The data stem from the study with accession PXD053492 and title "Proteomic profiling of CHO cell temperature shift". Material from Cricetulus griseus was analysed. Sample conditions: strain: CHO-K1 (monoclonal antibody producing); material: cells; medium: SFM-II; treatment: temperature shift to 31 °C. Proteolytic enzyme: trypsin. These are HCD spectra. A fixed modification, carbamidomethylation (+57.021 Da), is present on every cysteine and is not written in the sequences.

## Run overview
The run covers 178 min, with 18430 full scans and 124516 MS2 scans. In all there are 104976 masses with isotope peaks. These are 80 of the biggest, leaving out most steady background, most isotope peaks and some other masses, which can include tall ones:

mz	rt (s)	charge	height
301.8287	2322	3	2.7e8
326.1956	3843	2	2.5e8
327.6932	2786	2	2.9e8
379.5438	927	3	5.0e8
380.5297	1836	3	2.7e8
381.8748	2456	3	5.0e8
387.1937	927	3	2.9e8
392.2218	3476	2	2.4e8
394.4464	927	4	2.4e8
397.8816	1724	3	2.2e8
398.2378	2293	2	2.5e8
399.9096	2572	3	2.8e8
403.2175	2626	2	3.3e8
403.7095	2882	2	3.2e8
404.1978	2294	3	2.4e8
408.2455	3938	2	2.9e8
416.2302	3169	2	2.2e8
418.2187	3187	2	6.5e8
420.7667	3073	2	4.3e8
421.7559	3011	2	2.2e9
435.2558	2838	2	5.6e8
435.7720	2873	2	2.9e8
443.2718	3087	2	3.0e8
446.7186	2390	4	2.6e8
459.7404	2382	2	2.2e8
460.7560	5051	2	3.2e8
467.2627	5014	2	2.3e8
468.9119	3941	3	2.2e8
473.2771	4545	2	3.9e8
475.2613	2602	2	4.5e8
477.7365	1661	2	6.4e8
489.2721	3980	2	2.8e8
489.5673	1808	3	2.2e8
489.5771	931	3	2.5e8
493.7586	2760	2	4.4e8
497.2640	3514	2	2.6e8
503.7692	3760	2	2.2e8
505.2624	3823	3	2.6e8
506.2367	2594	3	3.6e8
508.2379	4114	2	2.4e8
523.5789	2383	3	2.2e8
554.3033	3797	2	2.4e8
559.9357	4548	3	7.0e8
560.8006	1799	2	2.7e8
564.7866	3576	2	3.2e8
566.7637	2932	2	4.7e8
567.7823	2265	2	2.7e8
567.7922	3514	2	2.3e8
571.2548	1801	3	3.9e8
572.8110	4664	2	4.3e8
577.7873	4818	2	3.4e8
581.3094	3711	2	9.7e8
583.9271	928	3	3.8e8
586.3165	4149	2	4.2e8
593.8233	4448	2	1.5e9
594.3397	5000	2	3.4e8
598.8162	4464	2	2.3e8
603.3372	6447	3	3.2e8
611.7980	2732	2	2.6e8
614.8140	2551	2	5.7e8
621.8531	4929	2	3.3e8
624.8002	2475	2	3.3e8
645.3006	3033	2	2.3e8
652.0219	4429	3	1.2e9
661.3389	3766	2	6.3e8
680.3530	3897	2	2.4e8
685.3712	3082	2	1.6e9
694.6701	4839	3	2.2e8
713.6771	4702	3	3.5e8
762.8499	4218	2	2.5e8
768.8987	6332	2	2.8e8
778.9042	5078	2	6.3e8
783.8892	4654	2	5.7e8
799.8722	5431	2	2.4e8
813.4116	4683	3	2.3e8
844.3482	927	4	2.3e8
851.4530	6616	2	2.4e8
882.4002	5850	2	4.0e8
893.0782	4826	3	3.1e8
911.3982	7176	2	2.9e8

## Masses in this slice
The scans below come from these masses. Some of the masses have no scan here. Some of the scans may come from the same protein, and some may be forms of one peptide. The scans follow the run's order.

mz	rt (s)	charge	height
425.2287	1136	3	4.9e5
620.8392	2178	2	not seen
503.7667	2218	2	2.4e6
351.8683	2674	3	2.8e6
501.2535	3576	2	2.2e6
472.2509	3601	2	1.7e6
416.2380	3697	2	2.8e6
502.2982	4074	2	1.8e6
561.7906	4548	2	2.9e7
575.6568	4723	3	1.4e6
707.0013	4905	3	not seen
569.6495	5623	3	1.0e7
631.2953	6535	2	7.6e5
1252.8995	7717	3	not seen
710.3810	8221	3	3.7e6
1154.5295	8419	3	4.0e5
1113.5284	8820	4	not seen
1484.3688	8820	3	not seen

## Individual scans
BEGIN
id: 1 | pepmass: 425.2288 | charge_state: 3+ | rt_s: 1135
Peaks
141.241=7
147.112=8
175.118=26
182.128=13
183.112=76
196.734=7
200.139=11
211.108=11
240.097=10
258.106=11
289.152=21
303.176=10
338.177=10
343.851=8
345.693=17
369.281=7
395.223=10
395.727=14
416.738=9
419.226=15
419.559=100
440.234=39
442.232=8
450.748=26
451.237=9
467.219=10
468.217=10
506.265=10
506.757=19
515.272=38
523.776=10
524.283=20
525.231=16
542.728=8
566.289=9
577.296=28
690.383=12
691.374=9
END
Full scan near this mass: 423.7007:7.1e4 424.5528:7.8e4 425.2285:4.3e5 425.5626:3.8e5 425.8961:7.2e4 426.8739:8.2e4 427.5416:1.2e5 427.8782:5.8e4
Plausible peptides:
* QVEQVLHHQR - 0.99
Peak annotations: 175.118 -> y1; 200.139 -> a2; 211.108 -> b2-NH3; 240.097 -> internal-EQ-H2O; 258.106 -> internal-EQ; 289.152 -> y4++; 303.176 -> y2; 345.693 -> y5++; 395.223 -> y6++; 419.226 -> parent-H2O+++; 419.559 -> parent-NH3+++; 440.234 -> y3; 450.748 -> y7-NH3++; 467.219 -> b4-H2O; 523.776 -> y8++; 566.289 -> b5-H2O; 577.296 -> y4; 690.383 -> y5

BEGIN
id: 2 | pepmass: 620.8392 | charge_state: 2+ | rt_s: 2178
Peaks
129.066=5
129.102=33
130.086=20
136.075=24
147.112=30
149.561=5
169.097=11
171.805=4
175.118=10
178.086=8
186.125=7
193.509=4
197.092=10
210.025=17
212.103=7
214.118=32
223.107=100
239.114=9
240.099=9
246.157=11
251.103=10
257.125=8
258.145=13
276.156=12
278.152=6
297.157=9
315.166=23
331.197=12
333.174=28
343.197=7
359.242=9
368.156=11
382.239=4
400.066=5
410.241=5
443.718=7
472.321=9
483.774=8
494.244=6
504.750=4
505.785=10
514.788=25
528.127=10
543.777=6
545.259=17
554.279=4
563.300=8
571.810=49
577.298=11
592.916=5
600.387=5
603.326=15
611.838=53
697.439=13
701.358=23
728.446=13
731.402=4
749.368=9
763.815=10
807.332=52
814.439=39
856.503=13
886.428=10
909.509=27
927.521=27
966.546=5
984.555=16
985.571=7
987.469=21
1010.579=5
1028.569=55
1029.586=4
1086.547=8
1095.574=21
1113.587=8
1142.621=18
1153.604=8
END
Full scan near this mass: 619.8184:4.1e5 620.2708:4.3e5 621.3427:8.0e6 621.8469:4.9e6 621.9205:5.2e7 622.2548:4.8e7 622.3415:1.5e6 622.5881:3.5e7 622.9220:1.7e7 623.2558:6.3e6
Plausible peptides:
* QQQQQQLLAR - 0.99
Peak annotations: 175.118 -> y1; 239.114 -> b2-H2O; 240.099 -> b2-NH3; 246.157 -> y2; 257.125 -> b2; 359.242 -> y3; 368.156 -> b3-NH3; 472.321 -> y4; 600.387 -> y5; 611.838 -> parent-H2O++; 728.446 -> y6; 856.503 -> y7; 984.555 -> y8; 1095.574 -> y9-NH3

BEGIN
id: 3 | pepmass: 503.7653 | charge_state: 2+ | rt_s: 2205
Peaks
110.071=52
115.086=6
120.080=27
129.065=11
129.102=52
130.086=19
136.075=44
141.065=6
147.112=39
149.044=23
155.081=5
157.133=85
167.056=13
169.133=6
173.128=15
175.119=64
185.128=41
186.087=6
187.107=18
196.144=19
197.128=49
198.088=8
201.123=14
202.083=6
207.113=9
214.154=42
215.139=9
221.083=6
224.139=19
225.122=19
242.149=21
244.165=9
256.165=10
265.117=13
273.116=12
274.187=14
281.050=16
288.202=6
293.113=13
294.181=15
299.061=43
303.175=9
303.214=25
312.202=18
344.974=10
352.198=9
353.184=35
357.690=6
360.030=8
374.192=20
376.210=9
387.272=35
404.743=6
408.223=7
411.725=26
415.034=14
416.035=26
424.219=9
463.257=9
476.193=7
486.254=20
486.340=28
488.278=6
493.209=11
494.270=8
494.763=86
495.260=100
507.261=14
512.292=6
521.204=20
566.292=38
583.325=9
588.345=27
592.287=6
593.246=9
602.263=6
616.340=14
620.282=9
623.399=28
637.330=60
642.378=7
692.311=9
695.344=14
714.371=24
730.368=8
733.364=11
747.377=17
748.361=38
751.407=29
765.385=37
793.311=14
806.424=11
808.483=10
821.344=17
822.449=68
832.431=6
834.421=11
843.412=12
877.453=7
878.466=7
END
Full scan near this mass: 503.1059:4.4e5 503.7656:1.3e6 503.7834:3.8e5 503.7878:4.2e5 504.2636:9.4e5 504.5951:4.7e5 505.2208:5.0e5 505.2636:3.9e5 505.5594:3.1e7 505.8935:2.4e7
Plausible peptides:
* QLQAASNFK - 0.99
Peak annotations: 120.080 -> imm(F); 129.102 -> y1-H2O; 130.086 -> y1-NH3; 147.112 -> y1; 214.154 -> a2; 224.139 -> b2-H2O; 225.122 -> b2-NH3; 242.149 -> b2; 273.116 -> internal-ASN; 294.181 -> y2; 352.198 -> b3-H2O; 353.184 -> b3-NH3; 374.192 -> y7-H2O++; 408.223 -> y3; 424.219 -> b4-NH3; 494.270 -> b5-H2O; 494.763 -> parent-H2O++; 495.260 -> y4; 566.292 -> y5; 637.330 -> y6; 695.344 -> b7-H2O; 747.377 -> y7-H2O; 748.361 -> y7-NH3; 765.385 -> y7; 878.466 -> y8

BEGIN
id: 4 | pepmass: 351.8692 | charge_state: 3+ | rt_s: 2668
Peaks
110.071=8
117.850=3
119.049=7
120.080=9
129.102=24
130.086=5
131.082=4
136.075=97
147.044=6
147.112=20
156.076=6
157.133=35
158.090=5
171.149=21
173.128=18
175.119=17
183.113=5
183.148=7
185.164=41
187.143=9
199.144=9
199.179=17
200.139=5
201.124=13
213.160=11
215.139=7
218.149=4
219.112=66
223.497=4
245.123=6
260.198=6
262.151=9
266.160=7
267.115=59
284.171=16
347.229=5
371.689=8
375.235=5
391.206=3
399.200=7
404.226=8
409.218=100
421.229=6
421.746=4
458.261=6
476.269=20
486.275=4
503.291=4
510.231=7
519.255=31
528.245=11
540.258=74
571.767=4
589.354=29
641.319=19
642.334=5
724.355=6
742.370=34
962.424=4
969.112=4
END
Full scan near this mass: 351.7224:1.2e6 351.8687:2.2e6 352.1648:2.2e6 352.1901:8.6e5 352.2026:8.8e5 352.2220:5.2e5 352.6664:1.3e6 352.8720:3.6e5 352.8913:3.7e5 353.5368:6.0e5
Plausible peptides:
* LVVTLEDHK - 0.99
Peak annotations: 110.071 -> imm(H); 129.102 -> y1-H2O; 130.086 -> y1-NH3; 147.112 -> y1; 185.164 -> a2; 213.160 -> b2; 266.160 -> y2-H2O; 284.171 -> y2; 371.689 -> y6++; 399.200 -> y3; 421.229 -> y7++; 510.231 -> y4-H2O; 528.245 -> y4; 641.319 -> y5; 724.355 -> y6-H2O; 742.370 -> y6

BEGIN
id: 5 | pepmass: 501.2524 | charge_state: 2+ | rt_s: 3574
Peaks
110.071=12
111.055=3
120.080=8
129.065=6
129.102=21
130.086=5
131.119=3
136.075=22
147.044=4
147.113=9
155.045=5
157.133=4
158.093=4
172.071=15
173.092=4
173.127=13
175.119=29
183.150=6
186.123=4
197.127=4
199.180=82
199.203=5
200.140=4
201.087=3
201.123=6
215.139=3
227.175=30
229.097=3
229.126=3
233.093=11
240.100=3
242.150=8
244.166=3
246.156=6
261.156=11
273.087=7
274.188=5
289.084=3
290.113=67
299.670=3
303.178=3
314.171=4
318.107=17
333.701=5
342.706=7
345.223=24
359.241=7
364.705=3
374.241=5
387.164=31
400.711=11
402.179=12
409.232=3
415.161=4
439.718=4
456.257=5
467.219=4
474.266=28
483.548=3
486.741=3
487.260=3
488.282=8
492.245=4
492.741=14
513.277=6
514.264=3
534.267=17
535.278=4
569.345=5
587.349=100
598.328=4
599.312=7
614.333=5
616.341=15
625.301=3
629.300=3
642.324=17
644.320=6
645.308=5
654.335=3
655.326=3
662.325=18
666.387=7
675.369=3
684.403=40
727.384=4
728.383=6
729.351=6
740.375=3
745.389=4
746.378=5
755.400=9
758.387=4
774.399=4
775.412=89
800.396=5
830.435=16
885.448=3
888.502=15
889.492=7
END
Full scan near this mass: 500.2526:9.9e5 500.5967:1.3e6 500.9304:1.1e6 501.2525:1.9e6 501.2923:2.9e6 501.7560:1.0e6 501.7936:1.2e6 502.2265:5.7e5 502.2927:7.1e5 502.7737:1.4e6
Plausible peptides:
* GNENVEALR - 0.95
Peak annotations: 155.045 -> b2-NH3; 158.093 -> y1-NH3; 172.071 -> b2; 175.119 -> y1; 359.241 -> y3; 387.164 -> a4; 415.161 -> b4; 488.282 -> y4; 492.245 -> parent-H2O++; 492.741 -> parent-NH3++; 569.345 -> y5-H2O; 587.349 -> y5; 830.435 -> y7
Probably mixed in: IILQCLNK (2+), giving 147.113 -> y1; 227.175 -> b2; 261.156 -> y2; 374.241 -> y3; 534.267 -> y4; 662.325 -> y5; 775.412 -> y6

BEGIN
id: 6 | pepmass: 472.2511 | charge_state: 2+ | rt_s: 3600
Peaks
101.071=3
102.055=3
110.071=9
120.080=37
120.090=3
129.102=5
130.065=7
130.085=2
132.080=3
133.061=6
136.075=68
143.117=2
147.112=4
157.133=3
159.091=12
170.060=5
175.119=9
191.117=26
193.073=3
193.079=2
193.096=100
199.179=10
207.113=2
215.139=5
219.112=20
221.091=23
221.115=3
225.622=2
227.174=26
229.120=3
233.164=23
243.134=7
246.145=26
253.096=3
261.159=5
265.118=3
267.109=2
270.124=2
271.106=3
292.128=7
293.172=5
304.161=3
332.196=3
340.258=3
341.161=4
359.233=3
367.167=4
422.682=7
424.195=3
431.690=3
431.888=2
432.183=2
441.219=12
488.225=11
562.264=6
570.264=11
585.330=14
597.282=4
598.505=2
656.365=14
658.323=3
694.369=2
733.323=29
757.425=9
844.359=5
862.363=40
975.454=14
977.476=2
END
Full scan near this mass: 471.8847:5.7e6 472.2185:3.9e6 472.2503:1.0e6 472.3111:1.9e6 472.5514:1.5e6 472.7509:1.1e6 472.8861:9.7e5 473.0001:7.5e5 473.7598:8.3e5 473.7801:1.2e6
Plausible peptides:
* WTAPEALR - 0.80
* another sequence or form - 0.20
Peak annotations: 102.055 -> imm(E); 159.091 -> imm(W); 175.119 -> y1; 270.124 -> b2-H2O; 293.172 -> y5++; 341.161 -> b3-H2O; 359.233 -> y3; 585.330 -> y5; 656.365 -> y6; 757.425 -> y7
Probably mixed in: GYAFIEYEHER (3+), giving 221.091 -> b2; 292.128 -> b3; 304.161 -> y2; 441.219 -> y3; 570.264 -> y4; 733.323 -> y5; 862.363 -> y6; 975.454 -> y7

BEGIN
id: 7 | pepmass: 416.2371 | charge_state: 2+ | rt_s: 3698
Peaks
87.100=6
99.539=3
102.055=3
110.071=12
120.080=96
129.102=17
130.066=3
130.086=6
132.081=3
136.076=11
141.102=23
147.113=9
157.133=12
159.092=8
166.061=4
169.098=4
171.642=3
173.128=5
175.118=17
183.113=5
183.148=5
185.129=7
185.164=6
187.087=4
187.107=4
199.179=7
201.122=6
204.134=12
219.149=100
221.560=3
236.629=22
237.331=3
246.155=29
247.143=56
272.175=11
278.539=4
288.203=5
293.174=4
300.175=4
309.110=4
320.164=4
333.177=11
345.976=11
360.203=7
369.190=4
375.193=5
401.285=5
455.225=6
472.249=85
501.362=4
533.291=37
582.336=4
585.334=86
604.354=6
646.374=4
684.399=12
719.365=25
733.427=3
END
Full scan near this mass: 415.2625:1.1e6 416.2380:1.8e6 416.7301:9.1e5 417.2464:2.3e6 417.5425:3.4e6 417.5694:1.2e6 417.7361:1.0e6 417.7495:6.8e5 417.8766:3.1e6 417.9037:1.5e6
Plausible peptides:
* FVLPEAR - 0.99
Peak annotations: 102.055 -> imm(E); 120.080 -> imm(F); 175.118 -> y1; 219.149 -> a2; 236.629 -> y4++; 246.155 -> y2; 247.143 -> b2; 293.174 -> y5++; 375.193 -> y3; 455.225 -> y4-NH3; 472.249 -> y4; 585.334 -> y5; 684.399 -> y6

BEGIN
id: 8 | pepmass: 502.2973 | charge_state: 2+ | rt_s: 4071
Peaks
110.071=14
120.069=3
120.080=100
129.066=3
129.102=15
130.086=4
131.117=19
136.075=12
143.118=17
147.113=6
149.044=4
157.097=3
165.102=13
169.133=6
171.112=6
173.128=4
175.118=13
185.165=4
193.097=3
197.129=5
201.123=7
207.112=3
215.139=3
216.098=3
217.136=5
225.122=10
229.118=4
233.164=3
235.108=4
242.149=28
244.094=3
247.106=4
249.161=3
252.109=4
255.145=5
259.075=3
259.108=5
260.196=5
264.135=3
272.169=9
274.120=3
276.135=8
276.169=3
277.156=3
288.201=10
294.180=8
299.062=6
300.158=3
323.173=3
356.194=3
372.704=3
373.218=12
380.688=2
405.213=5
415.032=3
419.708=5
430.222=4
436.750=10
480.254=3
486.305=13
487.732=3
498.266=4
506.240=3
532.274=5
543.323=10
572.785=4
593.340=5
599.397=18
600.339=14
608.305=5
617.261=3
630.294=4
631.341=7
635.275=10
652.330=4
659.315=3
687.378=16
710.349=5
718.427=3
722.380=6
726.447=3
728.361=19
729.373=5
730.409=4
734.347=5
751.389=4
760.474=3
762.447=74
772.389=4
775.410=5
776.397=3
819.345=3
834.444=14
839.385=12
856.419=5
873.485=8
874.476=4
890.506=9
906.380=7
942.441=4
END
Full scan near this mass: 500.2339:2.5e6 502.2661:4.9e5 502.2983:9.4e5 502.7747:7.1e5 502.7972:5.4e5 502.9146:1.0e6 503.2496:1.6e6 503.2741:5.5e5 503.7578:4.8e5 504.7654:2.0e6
Plausible peptides:
* IQYLITPR - 0.99
Peak annotations: 136.075 -> imm(Y); 175.118 -> y1; 225.122 -> b2-NH3; 242.149 -> b2; 255.145 -> y2-NH3; 272.169 -> y2; 356.194 -> y3-NH3; 373.218 -> y3; 405.213 -> b3; 436.750 -> y7-H2O++; 486.305 -> y4; 762.447 -> y6; 873.485 -> y7-NH3; 890.506 -> y7

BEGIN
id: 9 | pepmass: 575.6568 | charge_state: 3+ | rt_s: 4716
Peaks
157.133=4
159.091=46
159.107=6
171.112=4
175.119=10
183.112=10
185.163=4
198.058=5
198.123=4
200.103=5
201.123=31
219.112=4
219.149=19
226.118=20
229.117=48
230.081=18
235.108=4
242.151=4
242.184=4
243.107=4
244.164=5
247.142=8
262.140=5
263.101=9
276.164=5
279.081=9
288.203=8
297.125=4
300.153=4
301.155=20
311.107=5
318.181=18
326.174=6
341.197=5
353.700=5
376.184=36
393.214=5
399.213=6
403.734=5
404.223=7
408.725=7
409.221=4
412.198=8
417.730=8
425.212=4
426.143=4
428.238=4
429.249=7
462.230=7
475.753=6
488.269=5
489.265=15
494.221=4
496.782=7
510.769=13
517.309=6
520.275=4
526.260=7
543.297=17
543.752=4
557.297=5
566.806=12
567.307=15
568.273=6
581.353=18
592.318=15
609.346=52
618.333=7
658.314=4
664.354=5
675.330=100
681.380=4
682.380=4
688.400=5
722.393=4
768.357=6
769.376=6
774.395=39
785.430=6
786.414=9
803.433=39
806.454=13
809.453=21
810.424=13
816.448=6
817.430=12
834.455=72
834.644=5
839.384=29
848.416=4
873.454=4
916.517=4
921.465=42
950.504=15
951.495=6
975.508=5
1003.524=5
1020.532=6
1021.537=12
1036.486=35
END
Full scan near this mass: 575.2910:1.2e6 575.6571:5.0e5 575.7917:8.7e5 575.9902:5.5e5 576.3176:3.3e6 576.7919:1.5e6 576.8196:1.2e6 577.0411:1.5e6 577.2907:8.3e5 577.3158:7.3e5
Plausible peptides:
* KLPDLNQIQGTLQTR - 0.90
Peak annotations: 175.119 -> y1; 242.184 -> b2; 276.164 -> y2; 341.197 -> b6++; 393.214 -> y7-H2O++; 404.223 -> y3; 517.309 -> y4; 664.354 -> b6-NH3; 681.380 -> b6; 785.430 -> y7-H2O; 786.414 -> y7-NH3; 803.433 -> y7; 809.453 -> b7; 916.517 -> y8
Probably mixed in: IDFVGELNDK (2+), giving 229.117 -> b2; 262.140 -> y2; 376.184 -> b3; 489.265 -> y4; 675.330 -> y6; 774.395 -> b7; 921.465 -> y8; 1036.486 -> y9

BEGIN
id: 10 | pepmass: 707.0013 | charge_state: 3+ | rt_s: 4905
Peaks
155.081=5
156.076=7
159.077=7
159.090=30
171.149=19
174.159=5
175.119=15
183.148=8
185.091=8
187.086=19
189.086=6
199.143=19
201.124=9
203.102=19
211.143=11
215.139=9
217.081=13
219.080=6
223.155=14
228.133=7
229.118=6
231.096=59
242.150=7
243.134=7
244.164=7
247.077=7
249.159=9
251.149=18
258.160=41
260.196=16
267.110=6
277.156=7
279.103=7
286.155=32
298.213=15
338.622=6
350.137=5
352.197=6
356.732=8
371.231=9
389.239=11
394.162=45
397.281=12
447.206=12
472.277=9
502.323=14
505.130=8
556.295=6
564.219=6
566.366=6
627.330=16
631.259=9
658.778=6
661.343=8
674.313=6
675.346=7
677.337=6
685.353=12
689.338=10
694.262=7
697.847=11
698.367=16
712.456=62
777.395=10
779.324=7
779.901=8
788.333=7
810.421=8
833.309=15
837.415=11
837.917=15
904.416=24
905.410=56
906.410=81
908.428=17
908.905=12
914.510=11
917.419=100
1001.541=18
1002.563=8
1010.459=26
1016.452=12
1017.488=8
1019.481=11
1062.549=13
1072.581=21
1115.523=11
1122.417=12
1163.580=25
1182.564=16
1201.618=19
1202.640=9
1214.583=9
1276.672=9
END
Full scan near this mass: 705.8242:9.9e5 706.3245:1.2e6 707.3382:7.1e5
Plausible peptides:
* VWCDNDKEASSDPLLELK - 0.99
Peak annotations: 159.090 -> imm(W); 258.160 -> a2; 260.196 -> y2; 286.155 -> b2; 356.732 -> y6++; 371.231 -> y3-H2O; 389.239 -> y3; 502.323 -> y4; 505.130 -> internal-CDND; 712.456 -> y6; 779.901 -> y14++; 837.415 -> y15++; 837.917 -> y15++ M+1; 908.428 -> y16-H2O++; 908.905 -> y16-NH3++; 914.510 -> y8; 917.419 -> y16++; 1001.541 -> y9; 1010.459 -> y17++; 1072.581 -> y10; 1201.618 -> y11

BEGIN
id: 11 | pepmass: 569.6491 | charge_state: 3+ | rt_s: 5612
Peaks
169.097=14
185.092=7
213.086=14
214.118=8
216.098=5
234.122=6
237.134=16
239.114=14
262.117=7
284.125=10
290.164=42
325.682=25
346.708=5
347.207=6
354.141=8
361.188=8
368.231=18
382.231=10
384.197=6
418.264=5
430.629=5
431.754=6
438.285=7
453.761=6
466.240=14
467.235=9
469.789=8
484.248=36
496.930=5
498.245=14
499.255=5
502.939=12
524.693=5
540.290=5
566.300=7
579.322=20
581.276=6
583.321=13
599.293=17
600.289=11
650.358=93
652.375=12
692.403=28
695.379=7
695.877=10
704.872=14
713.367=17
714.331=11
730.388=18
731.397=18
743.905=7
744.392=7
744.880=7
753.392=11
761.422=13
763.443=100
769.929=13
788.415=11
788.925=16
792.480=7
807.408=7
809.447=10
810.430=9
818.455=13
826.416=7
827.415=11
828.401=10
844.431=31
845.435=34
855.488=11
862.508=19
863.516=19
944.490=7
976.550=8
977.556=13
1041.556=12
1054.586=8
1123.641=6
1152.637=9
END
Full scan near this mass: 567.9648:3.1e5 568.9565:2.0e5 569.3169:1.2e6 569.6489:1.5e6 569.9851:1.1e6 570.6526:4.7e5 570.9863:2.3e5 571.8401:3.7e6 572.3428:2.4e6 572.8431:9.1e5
Plausible peptides: no confident match

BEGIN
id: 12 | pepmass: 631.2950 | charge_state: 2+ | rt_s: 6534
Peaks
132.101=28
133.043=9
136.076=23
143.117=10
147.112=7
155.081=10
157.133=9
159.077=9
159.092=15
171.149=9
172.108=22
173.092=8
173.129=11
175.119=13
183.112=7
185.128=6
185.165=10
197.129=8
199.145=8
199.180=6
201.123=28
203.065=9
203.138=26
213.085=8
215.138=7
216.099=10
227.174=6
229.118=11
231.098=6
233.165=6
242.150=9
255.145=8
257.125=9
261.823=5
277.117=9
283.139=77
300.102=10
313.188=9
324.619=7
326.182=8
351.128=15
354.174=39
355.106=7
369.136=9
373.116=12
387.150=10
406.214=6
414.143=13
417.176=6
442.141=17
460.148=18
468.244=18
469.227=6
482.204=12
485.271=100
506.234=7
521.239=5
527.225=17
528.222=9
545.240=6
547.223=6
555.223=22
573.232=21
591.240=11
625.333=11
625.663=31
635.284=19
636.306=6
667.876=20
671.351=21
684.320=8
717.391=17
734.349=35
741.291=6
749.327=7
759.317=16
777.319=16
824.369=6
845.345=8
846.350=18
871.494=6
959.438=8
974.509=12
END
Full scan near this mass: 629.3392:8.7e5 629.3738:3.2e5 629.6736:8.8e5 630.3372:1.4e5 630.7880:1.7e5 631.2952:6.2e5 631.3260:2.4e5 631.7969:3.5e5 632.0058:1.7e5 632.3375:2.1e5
Plausible peptides:
* ETCSLWPGQAL - 0.99
Peak annotations: 132.101 -> y1; 133.043 -> imm(C(cam)); 159.092 -> imm(W); 185.128 -> y2-H2O; 203.138 -> y2; 213.085 -> b2-H2O; 231.098 -> b2; 257.125 -> internal-GQA; 283.139 -> internal-PGQ; 313.188 -> y3-H2O; 354.174 -> internal-PGQA; 373.116 -> b3-H2O; 460.148 -> b4-H2O; 468.244 -> y5-NH3; 485.271 -> y5; 573.232 -> b5-H2O; 591.240 -> b5; 671.351 -> y6; 749.327 -> a6; 759.317 -> b6-H2O; 777.319 -> b6

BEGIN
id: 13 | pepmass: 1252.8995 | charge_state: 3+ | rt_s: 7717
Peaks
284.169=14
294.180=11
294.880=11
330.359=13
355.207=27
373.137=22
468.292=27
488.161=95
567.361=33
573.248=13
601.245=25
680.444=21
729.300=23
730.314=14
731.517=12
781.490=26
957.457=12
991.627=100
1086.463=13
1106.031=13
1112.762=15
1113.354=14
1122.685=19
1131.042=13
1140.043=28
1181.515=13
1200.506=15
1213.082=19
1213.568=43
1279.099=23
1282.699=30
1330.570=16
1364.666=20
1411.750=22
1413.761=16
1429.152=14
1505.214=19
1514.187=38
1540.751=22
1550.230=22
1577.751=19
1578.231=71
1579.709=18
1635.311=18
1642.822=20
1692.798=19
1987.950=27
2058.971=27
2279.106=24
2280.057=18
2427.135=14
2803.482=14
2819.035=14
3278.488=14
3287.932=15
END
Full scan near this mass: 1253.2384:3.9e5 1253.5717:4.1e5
Plausible peptides:
* NEEDVGAGDQGLM(+15.99)FGYATDETEECMPLTIVLAHK - 0.90
Peak annotations: 284.169 -> y2; 355.207 -> y3; 373.137 -> b3; 468.292 -> y4; 488.161 -> b4; 567.361 -> y5; 680.444 -> y6; 781.490 -> y7; 991.627 -> y9; 1122.685 -> y10; 1131.042 -> y20-NH3++; 1213.082 -> y21++; 1282.699 -> y11; 1411.750 -> y12; 1692.798 -> y31++

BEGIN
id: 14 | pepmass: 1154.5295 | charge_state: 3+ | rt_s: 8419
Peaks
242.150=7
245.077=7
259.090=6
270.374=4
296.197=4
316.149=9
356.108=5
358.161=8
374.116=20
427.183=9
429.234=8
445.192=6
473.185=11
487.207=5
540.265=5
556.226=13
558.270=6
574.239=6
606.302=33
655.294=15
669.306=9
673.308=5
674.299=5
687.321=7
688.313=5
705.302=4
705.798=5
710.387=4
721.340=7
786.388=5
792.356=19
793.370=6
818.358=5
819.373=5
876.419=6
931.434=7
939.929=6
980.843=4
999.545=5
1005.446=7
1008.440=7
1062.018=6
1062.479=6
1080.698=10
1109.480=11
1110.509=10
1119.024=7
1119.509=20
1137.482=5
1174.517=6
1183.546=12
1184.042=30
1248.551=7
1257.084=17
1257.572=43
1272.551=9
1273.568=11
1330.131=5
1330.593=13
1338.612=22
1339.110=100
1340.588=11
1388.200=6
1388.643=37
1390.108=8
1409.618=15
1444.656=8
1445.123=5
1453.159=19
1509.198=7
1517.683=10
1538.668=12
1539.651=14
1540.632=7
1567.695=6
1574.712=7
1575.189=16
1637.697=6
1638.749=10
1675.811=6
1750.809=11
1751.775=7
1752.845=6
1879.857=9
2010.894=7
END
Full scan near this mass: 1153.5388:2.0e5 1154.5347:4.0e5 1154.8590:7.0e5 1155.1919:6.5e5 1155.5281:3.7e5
Plausible peptides:
* LSIDEEVYFENLMQLVEHYTTDADGLCTR - 0.99
Peak annotations: 296.197 -> b3-H2O; 316.149 -> internal-SID; 358.161 -> internal-IDE; 429.234 -> b4; 445.192 -> y8-H2O++; 473.185 -> internal-DEEV; 487.207 -> internal-IDEE; 540.265 -> b5-H2O; 558.270 -> b5; 606.302 -> y5; 669.306 -> b6-H2O; 687.321 -> b6; 705.302 -> y12++; 705.798 -> y12++ M+1; 721.340 -> y6; 786.388 -> b7; 792.356 -> y7; 819.373 -> y14++; 931.434 -> b8-H2O; 939.929 -> y16++; 1005.446 -> y17++; 1008.440 -> y9; 1062.018 -> y18++; 1109.480 -> y10; 1110.509 -> y19-NH3++; 1119.024 -> y19++; 1174.517 -> y20-H2O++; 1183.546 -> y20++; 1184.042 -> y20++ M+1; 1248.551 -> y21-NH3++; 1257.084 -> y21++; 1272.551 -> y11; 1338.612 -> y22++; 1409.618 -> y12; 1538.668 -> y13; 1574.712 -> y26++; 1637.697 -> y14; 1750.809 -> y15

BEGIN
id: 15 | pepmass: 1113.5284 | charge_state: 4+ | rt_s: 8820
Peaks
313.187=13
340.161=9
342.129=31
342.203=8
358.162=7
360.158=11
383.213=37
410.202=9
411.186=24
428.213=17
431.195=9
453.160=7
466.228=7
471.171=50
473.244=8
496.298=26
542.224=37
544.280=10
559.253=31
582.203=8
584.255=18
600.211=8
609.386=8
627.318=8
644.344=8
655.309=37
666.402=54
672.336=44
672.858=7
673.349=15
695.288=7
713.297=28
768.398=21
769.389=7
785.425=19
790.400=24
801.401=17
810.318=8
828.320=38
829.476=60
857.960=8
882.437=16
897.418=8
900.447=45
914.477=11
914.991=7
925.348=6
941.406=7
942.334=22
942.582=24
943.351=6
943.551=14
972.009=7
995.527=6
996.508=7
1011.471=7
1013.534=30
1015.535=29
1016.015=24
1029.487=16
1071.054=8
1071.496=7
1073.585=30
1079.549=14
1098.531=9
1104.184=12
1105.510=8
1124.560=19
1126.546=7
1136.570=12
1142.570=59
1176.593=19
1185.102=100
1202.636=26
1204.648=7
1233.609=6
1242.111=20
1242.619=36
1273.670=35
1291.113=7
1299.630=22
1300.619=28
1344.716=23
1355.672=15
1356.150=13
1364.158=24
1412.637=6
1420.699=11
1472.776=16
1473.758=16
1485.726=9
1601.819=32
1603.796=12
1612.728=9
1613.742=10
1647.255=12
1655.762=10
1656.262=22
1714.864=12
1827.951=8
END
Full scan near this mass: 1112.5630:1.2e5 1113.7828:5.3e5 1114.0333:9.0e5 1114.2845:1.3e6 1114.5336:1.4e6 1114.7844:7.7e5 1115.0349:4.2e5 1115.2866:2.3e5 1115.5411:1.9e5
Plausible peptides:
* (-17.03)-QALDMILDLEP(+15.99)DEELEDNPNQSDLIEQAAEMLYGLIHAR - 0.98
Peak annotations: 340.161 -> internal-PNQ; 342.203 -> internal-ILD; 358.162 -> internal-DLE; 360.158 -> internal-LDM; 383.213 -> y3; 411.186 -> b4; 431.195 -> internal-ALDM; 473.244 -> internal-LDMI; 496.298 -> y4; 542.224 -> b5; 609.386 -> y5; 627.318 -> a6; 655.309 -> b6; 666.402 -> y6; 672.858 -> y12++; 768.398 -> b7; 790.400 -> y21+++; 801.401 -> y14++; 829.476 -> y7; 857.960 -> y15++; 914.477 -> y16++; 972.009 -> y17++; 996.508 -> b9; 1015.535 -> y18++; 1071.054 -> y19-NH3++; 1073.585 -> y9; 1079.549 -> y19++; 1136.570 -> y20++; 1176.593 -> y21-NH3++; 1185.102 -> y21++; 1202.636 -> y10; 1233.609 -> y22-NH3++; 1242.111 -> y22++; 1242.619 -> y22++ M+1; 1273.670 -> y11; 1291.113 -> y23-NH3++; 1299.630 -> y23++; 1344.716 -> y12; 1364.158 -> y24++; 1420.699 -> y25++; 1472.776 -> y13; 1601.819 -> y14; 1714.864 -> y15; 1827.951 -> y16

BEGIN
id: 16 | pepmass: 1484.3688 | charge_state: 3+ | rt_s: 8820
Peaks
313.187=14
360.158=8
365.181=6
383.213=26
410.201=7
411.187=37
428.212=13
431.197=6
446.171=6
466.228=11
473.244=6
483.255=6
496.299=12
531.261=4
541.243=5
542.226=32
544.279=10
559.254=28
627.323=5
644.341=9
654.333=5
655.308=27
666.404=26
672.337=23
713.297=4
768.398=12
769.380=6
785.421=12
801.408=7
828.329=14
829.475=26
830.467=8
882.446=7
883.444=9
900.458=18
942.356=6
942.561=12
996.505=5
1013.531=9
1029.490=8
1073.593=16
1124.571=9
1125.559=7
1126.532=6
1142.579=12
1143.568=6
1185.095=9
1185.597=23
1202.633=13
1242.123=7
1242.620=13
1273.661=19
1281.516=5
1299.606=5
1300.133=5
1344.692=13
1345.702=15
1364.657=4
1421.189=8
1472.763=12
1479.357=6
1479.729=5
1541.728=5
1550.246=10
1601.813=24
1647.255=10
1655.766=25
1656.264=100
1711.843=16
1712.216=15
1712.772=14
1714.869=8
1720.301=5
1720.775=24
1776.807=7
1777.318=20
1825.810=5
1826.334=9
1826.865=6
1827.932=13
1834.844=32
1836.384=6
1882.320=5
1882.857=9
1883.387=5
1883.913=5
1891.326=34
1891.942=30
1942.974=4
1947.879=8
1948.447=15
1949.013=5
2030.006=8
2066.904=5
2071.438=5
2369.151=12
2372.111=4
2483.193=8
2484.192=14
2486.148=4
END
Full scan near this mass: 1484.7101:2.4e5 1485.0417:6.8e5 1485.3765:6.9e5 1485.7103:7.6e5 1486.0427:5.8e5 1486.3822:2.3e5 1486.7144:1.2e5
The same neutral mass as scan 15, at another charge and at about the same time. Shared peaks include scan 15's y11, y12, y13, y14, y14++, y15, y21++ and y22++.
Plausible peptides:
* (-17.03)-QALDMILDLEP(+15.99)DEELEDNPNQSDLIEQAAEMLYGLIHAR - 0.85
* (-17.03)-QALDM(+15.99)ILDLEPDEELEDNPNQSDLIEQAAEMLYGLIHAR - 0.10
Too few site-determining ions to place the modification firmly.
Peak annotations (best match): 360.158 -> internal-LDM; 383.213 -> y3; 411.187 -> b4; 431.197 -> internal-ALDM; 473.244 -> internal-LDMI; 496.299 -> y4; 542.226 -> b5; 655.308 -> b6; 666.404 -> y6; 768.398 -> b7; 801.408 -> y14++; 829.475 -> y7; 942.561 -> y8; 996.505 -> b9; 1073.593 -> y9; 1125.559 -> b10; 1185.095 -> y21++; 1185.597 -> y10-NH3; 1202.633 -> y10; 1242.123 -> y22++; 1242.620 -> y22++ M+1; 1273.661 -> y11; 1344.692 -> y12; 1345.702 -> y12 M+1; 1472.763 -> y13; 1601.813 -> y14; 1714.869 -> y15; 1942.974 -> y17; 2030.006 -> y18; 2369.151 -> y21; 2483.193 -> y22; 2484.192 -> y22 M+1

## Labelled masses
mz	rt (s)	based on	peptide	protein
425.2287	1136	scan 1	QVEQVLHHQR	Srm
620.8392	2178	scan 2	QQQQQQLLAR	Golim4
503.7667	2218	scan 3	QLQAASNFK	Csnk2b
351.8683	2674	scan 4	LVVTLEDHK	Golim4
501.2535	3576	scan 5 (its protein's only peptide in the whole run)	GNENVEALR	ATP-binding cassette sub-family A member 5 (G3H850) (rests on one peptide)
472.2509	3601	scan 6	WTAPEALR (uncertain)	Csk, if the peptide is right
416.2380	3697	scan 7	FVLPEAR	Lsg1
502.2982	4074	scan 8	IQYLITPR	Slc6a6
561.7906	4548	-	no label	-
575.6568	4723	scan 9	KLPDLNQIQGTLQTR	Wdr74
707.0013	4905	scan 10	VWCDNDKEASSDPLLELK	Wdr74
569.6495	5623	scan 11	no label	-
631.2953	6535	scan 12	ETCSLWPGQAL	Srm
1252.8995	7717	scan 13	NEEDVGAGDQGLM(+15.99)FGYATDETEECMPLTIVLAHK	a variant or close relative of Mat2a
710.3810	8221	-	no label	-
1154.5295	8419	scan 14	LSIDEEVYFENLMQLVEHYTTDADGLCTR	Csk
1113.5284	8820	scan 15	(-17.03)-QALDMILDLEP(+15.99)DEELEDNPNQSDLIEQAAEMLYGLIHAR	Csnk2b
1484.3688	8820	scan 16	(-17.03)-QALDMILDLEP(+15.99)DEELEDNPNQSDLIEQAAEMLYGLIHAR (site uncertain)	Csnk2b

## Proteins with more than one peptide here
- Scans 1 and 12: 2 peptides of Spermidine synthase (Srm, A0A8C2M5T6). These scans cover residues 23-33 and 36-45 of its 302 residues.
- Scans 2 and 4: 2 peptides of Golgi integral membrane protein 4 (Golim4, G3HQ97). These scans cover residues 213-221 and 441-450 of its 687 residues.
- Scans 3, 15 and 16: 2 peptides of Casein kinase II subunit beta (Csnk2b, G3HZG2). These scans cover residues 48-86 and 200-208 of its 215 residues.
- Scans 9 and 10: 2 peptides of WD repeat-containing protein 74 (Wdr74, G3IHN4). These scans cover residues 111-128 and 359-373 of its 384 residues.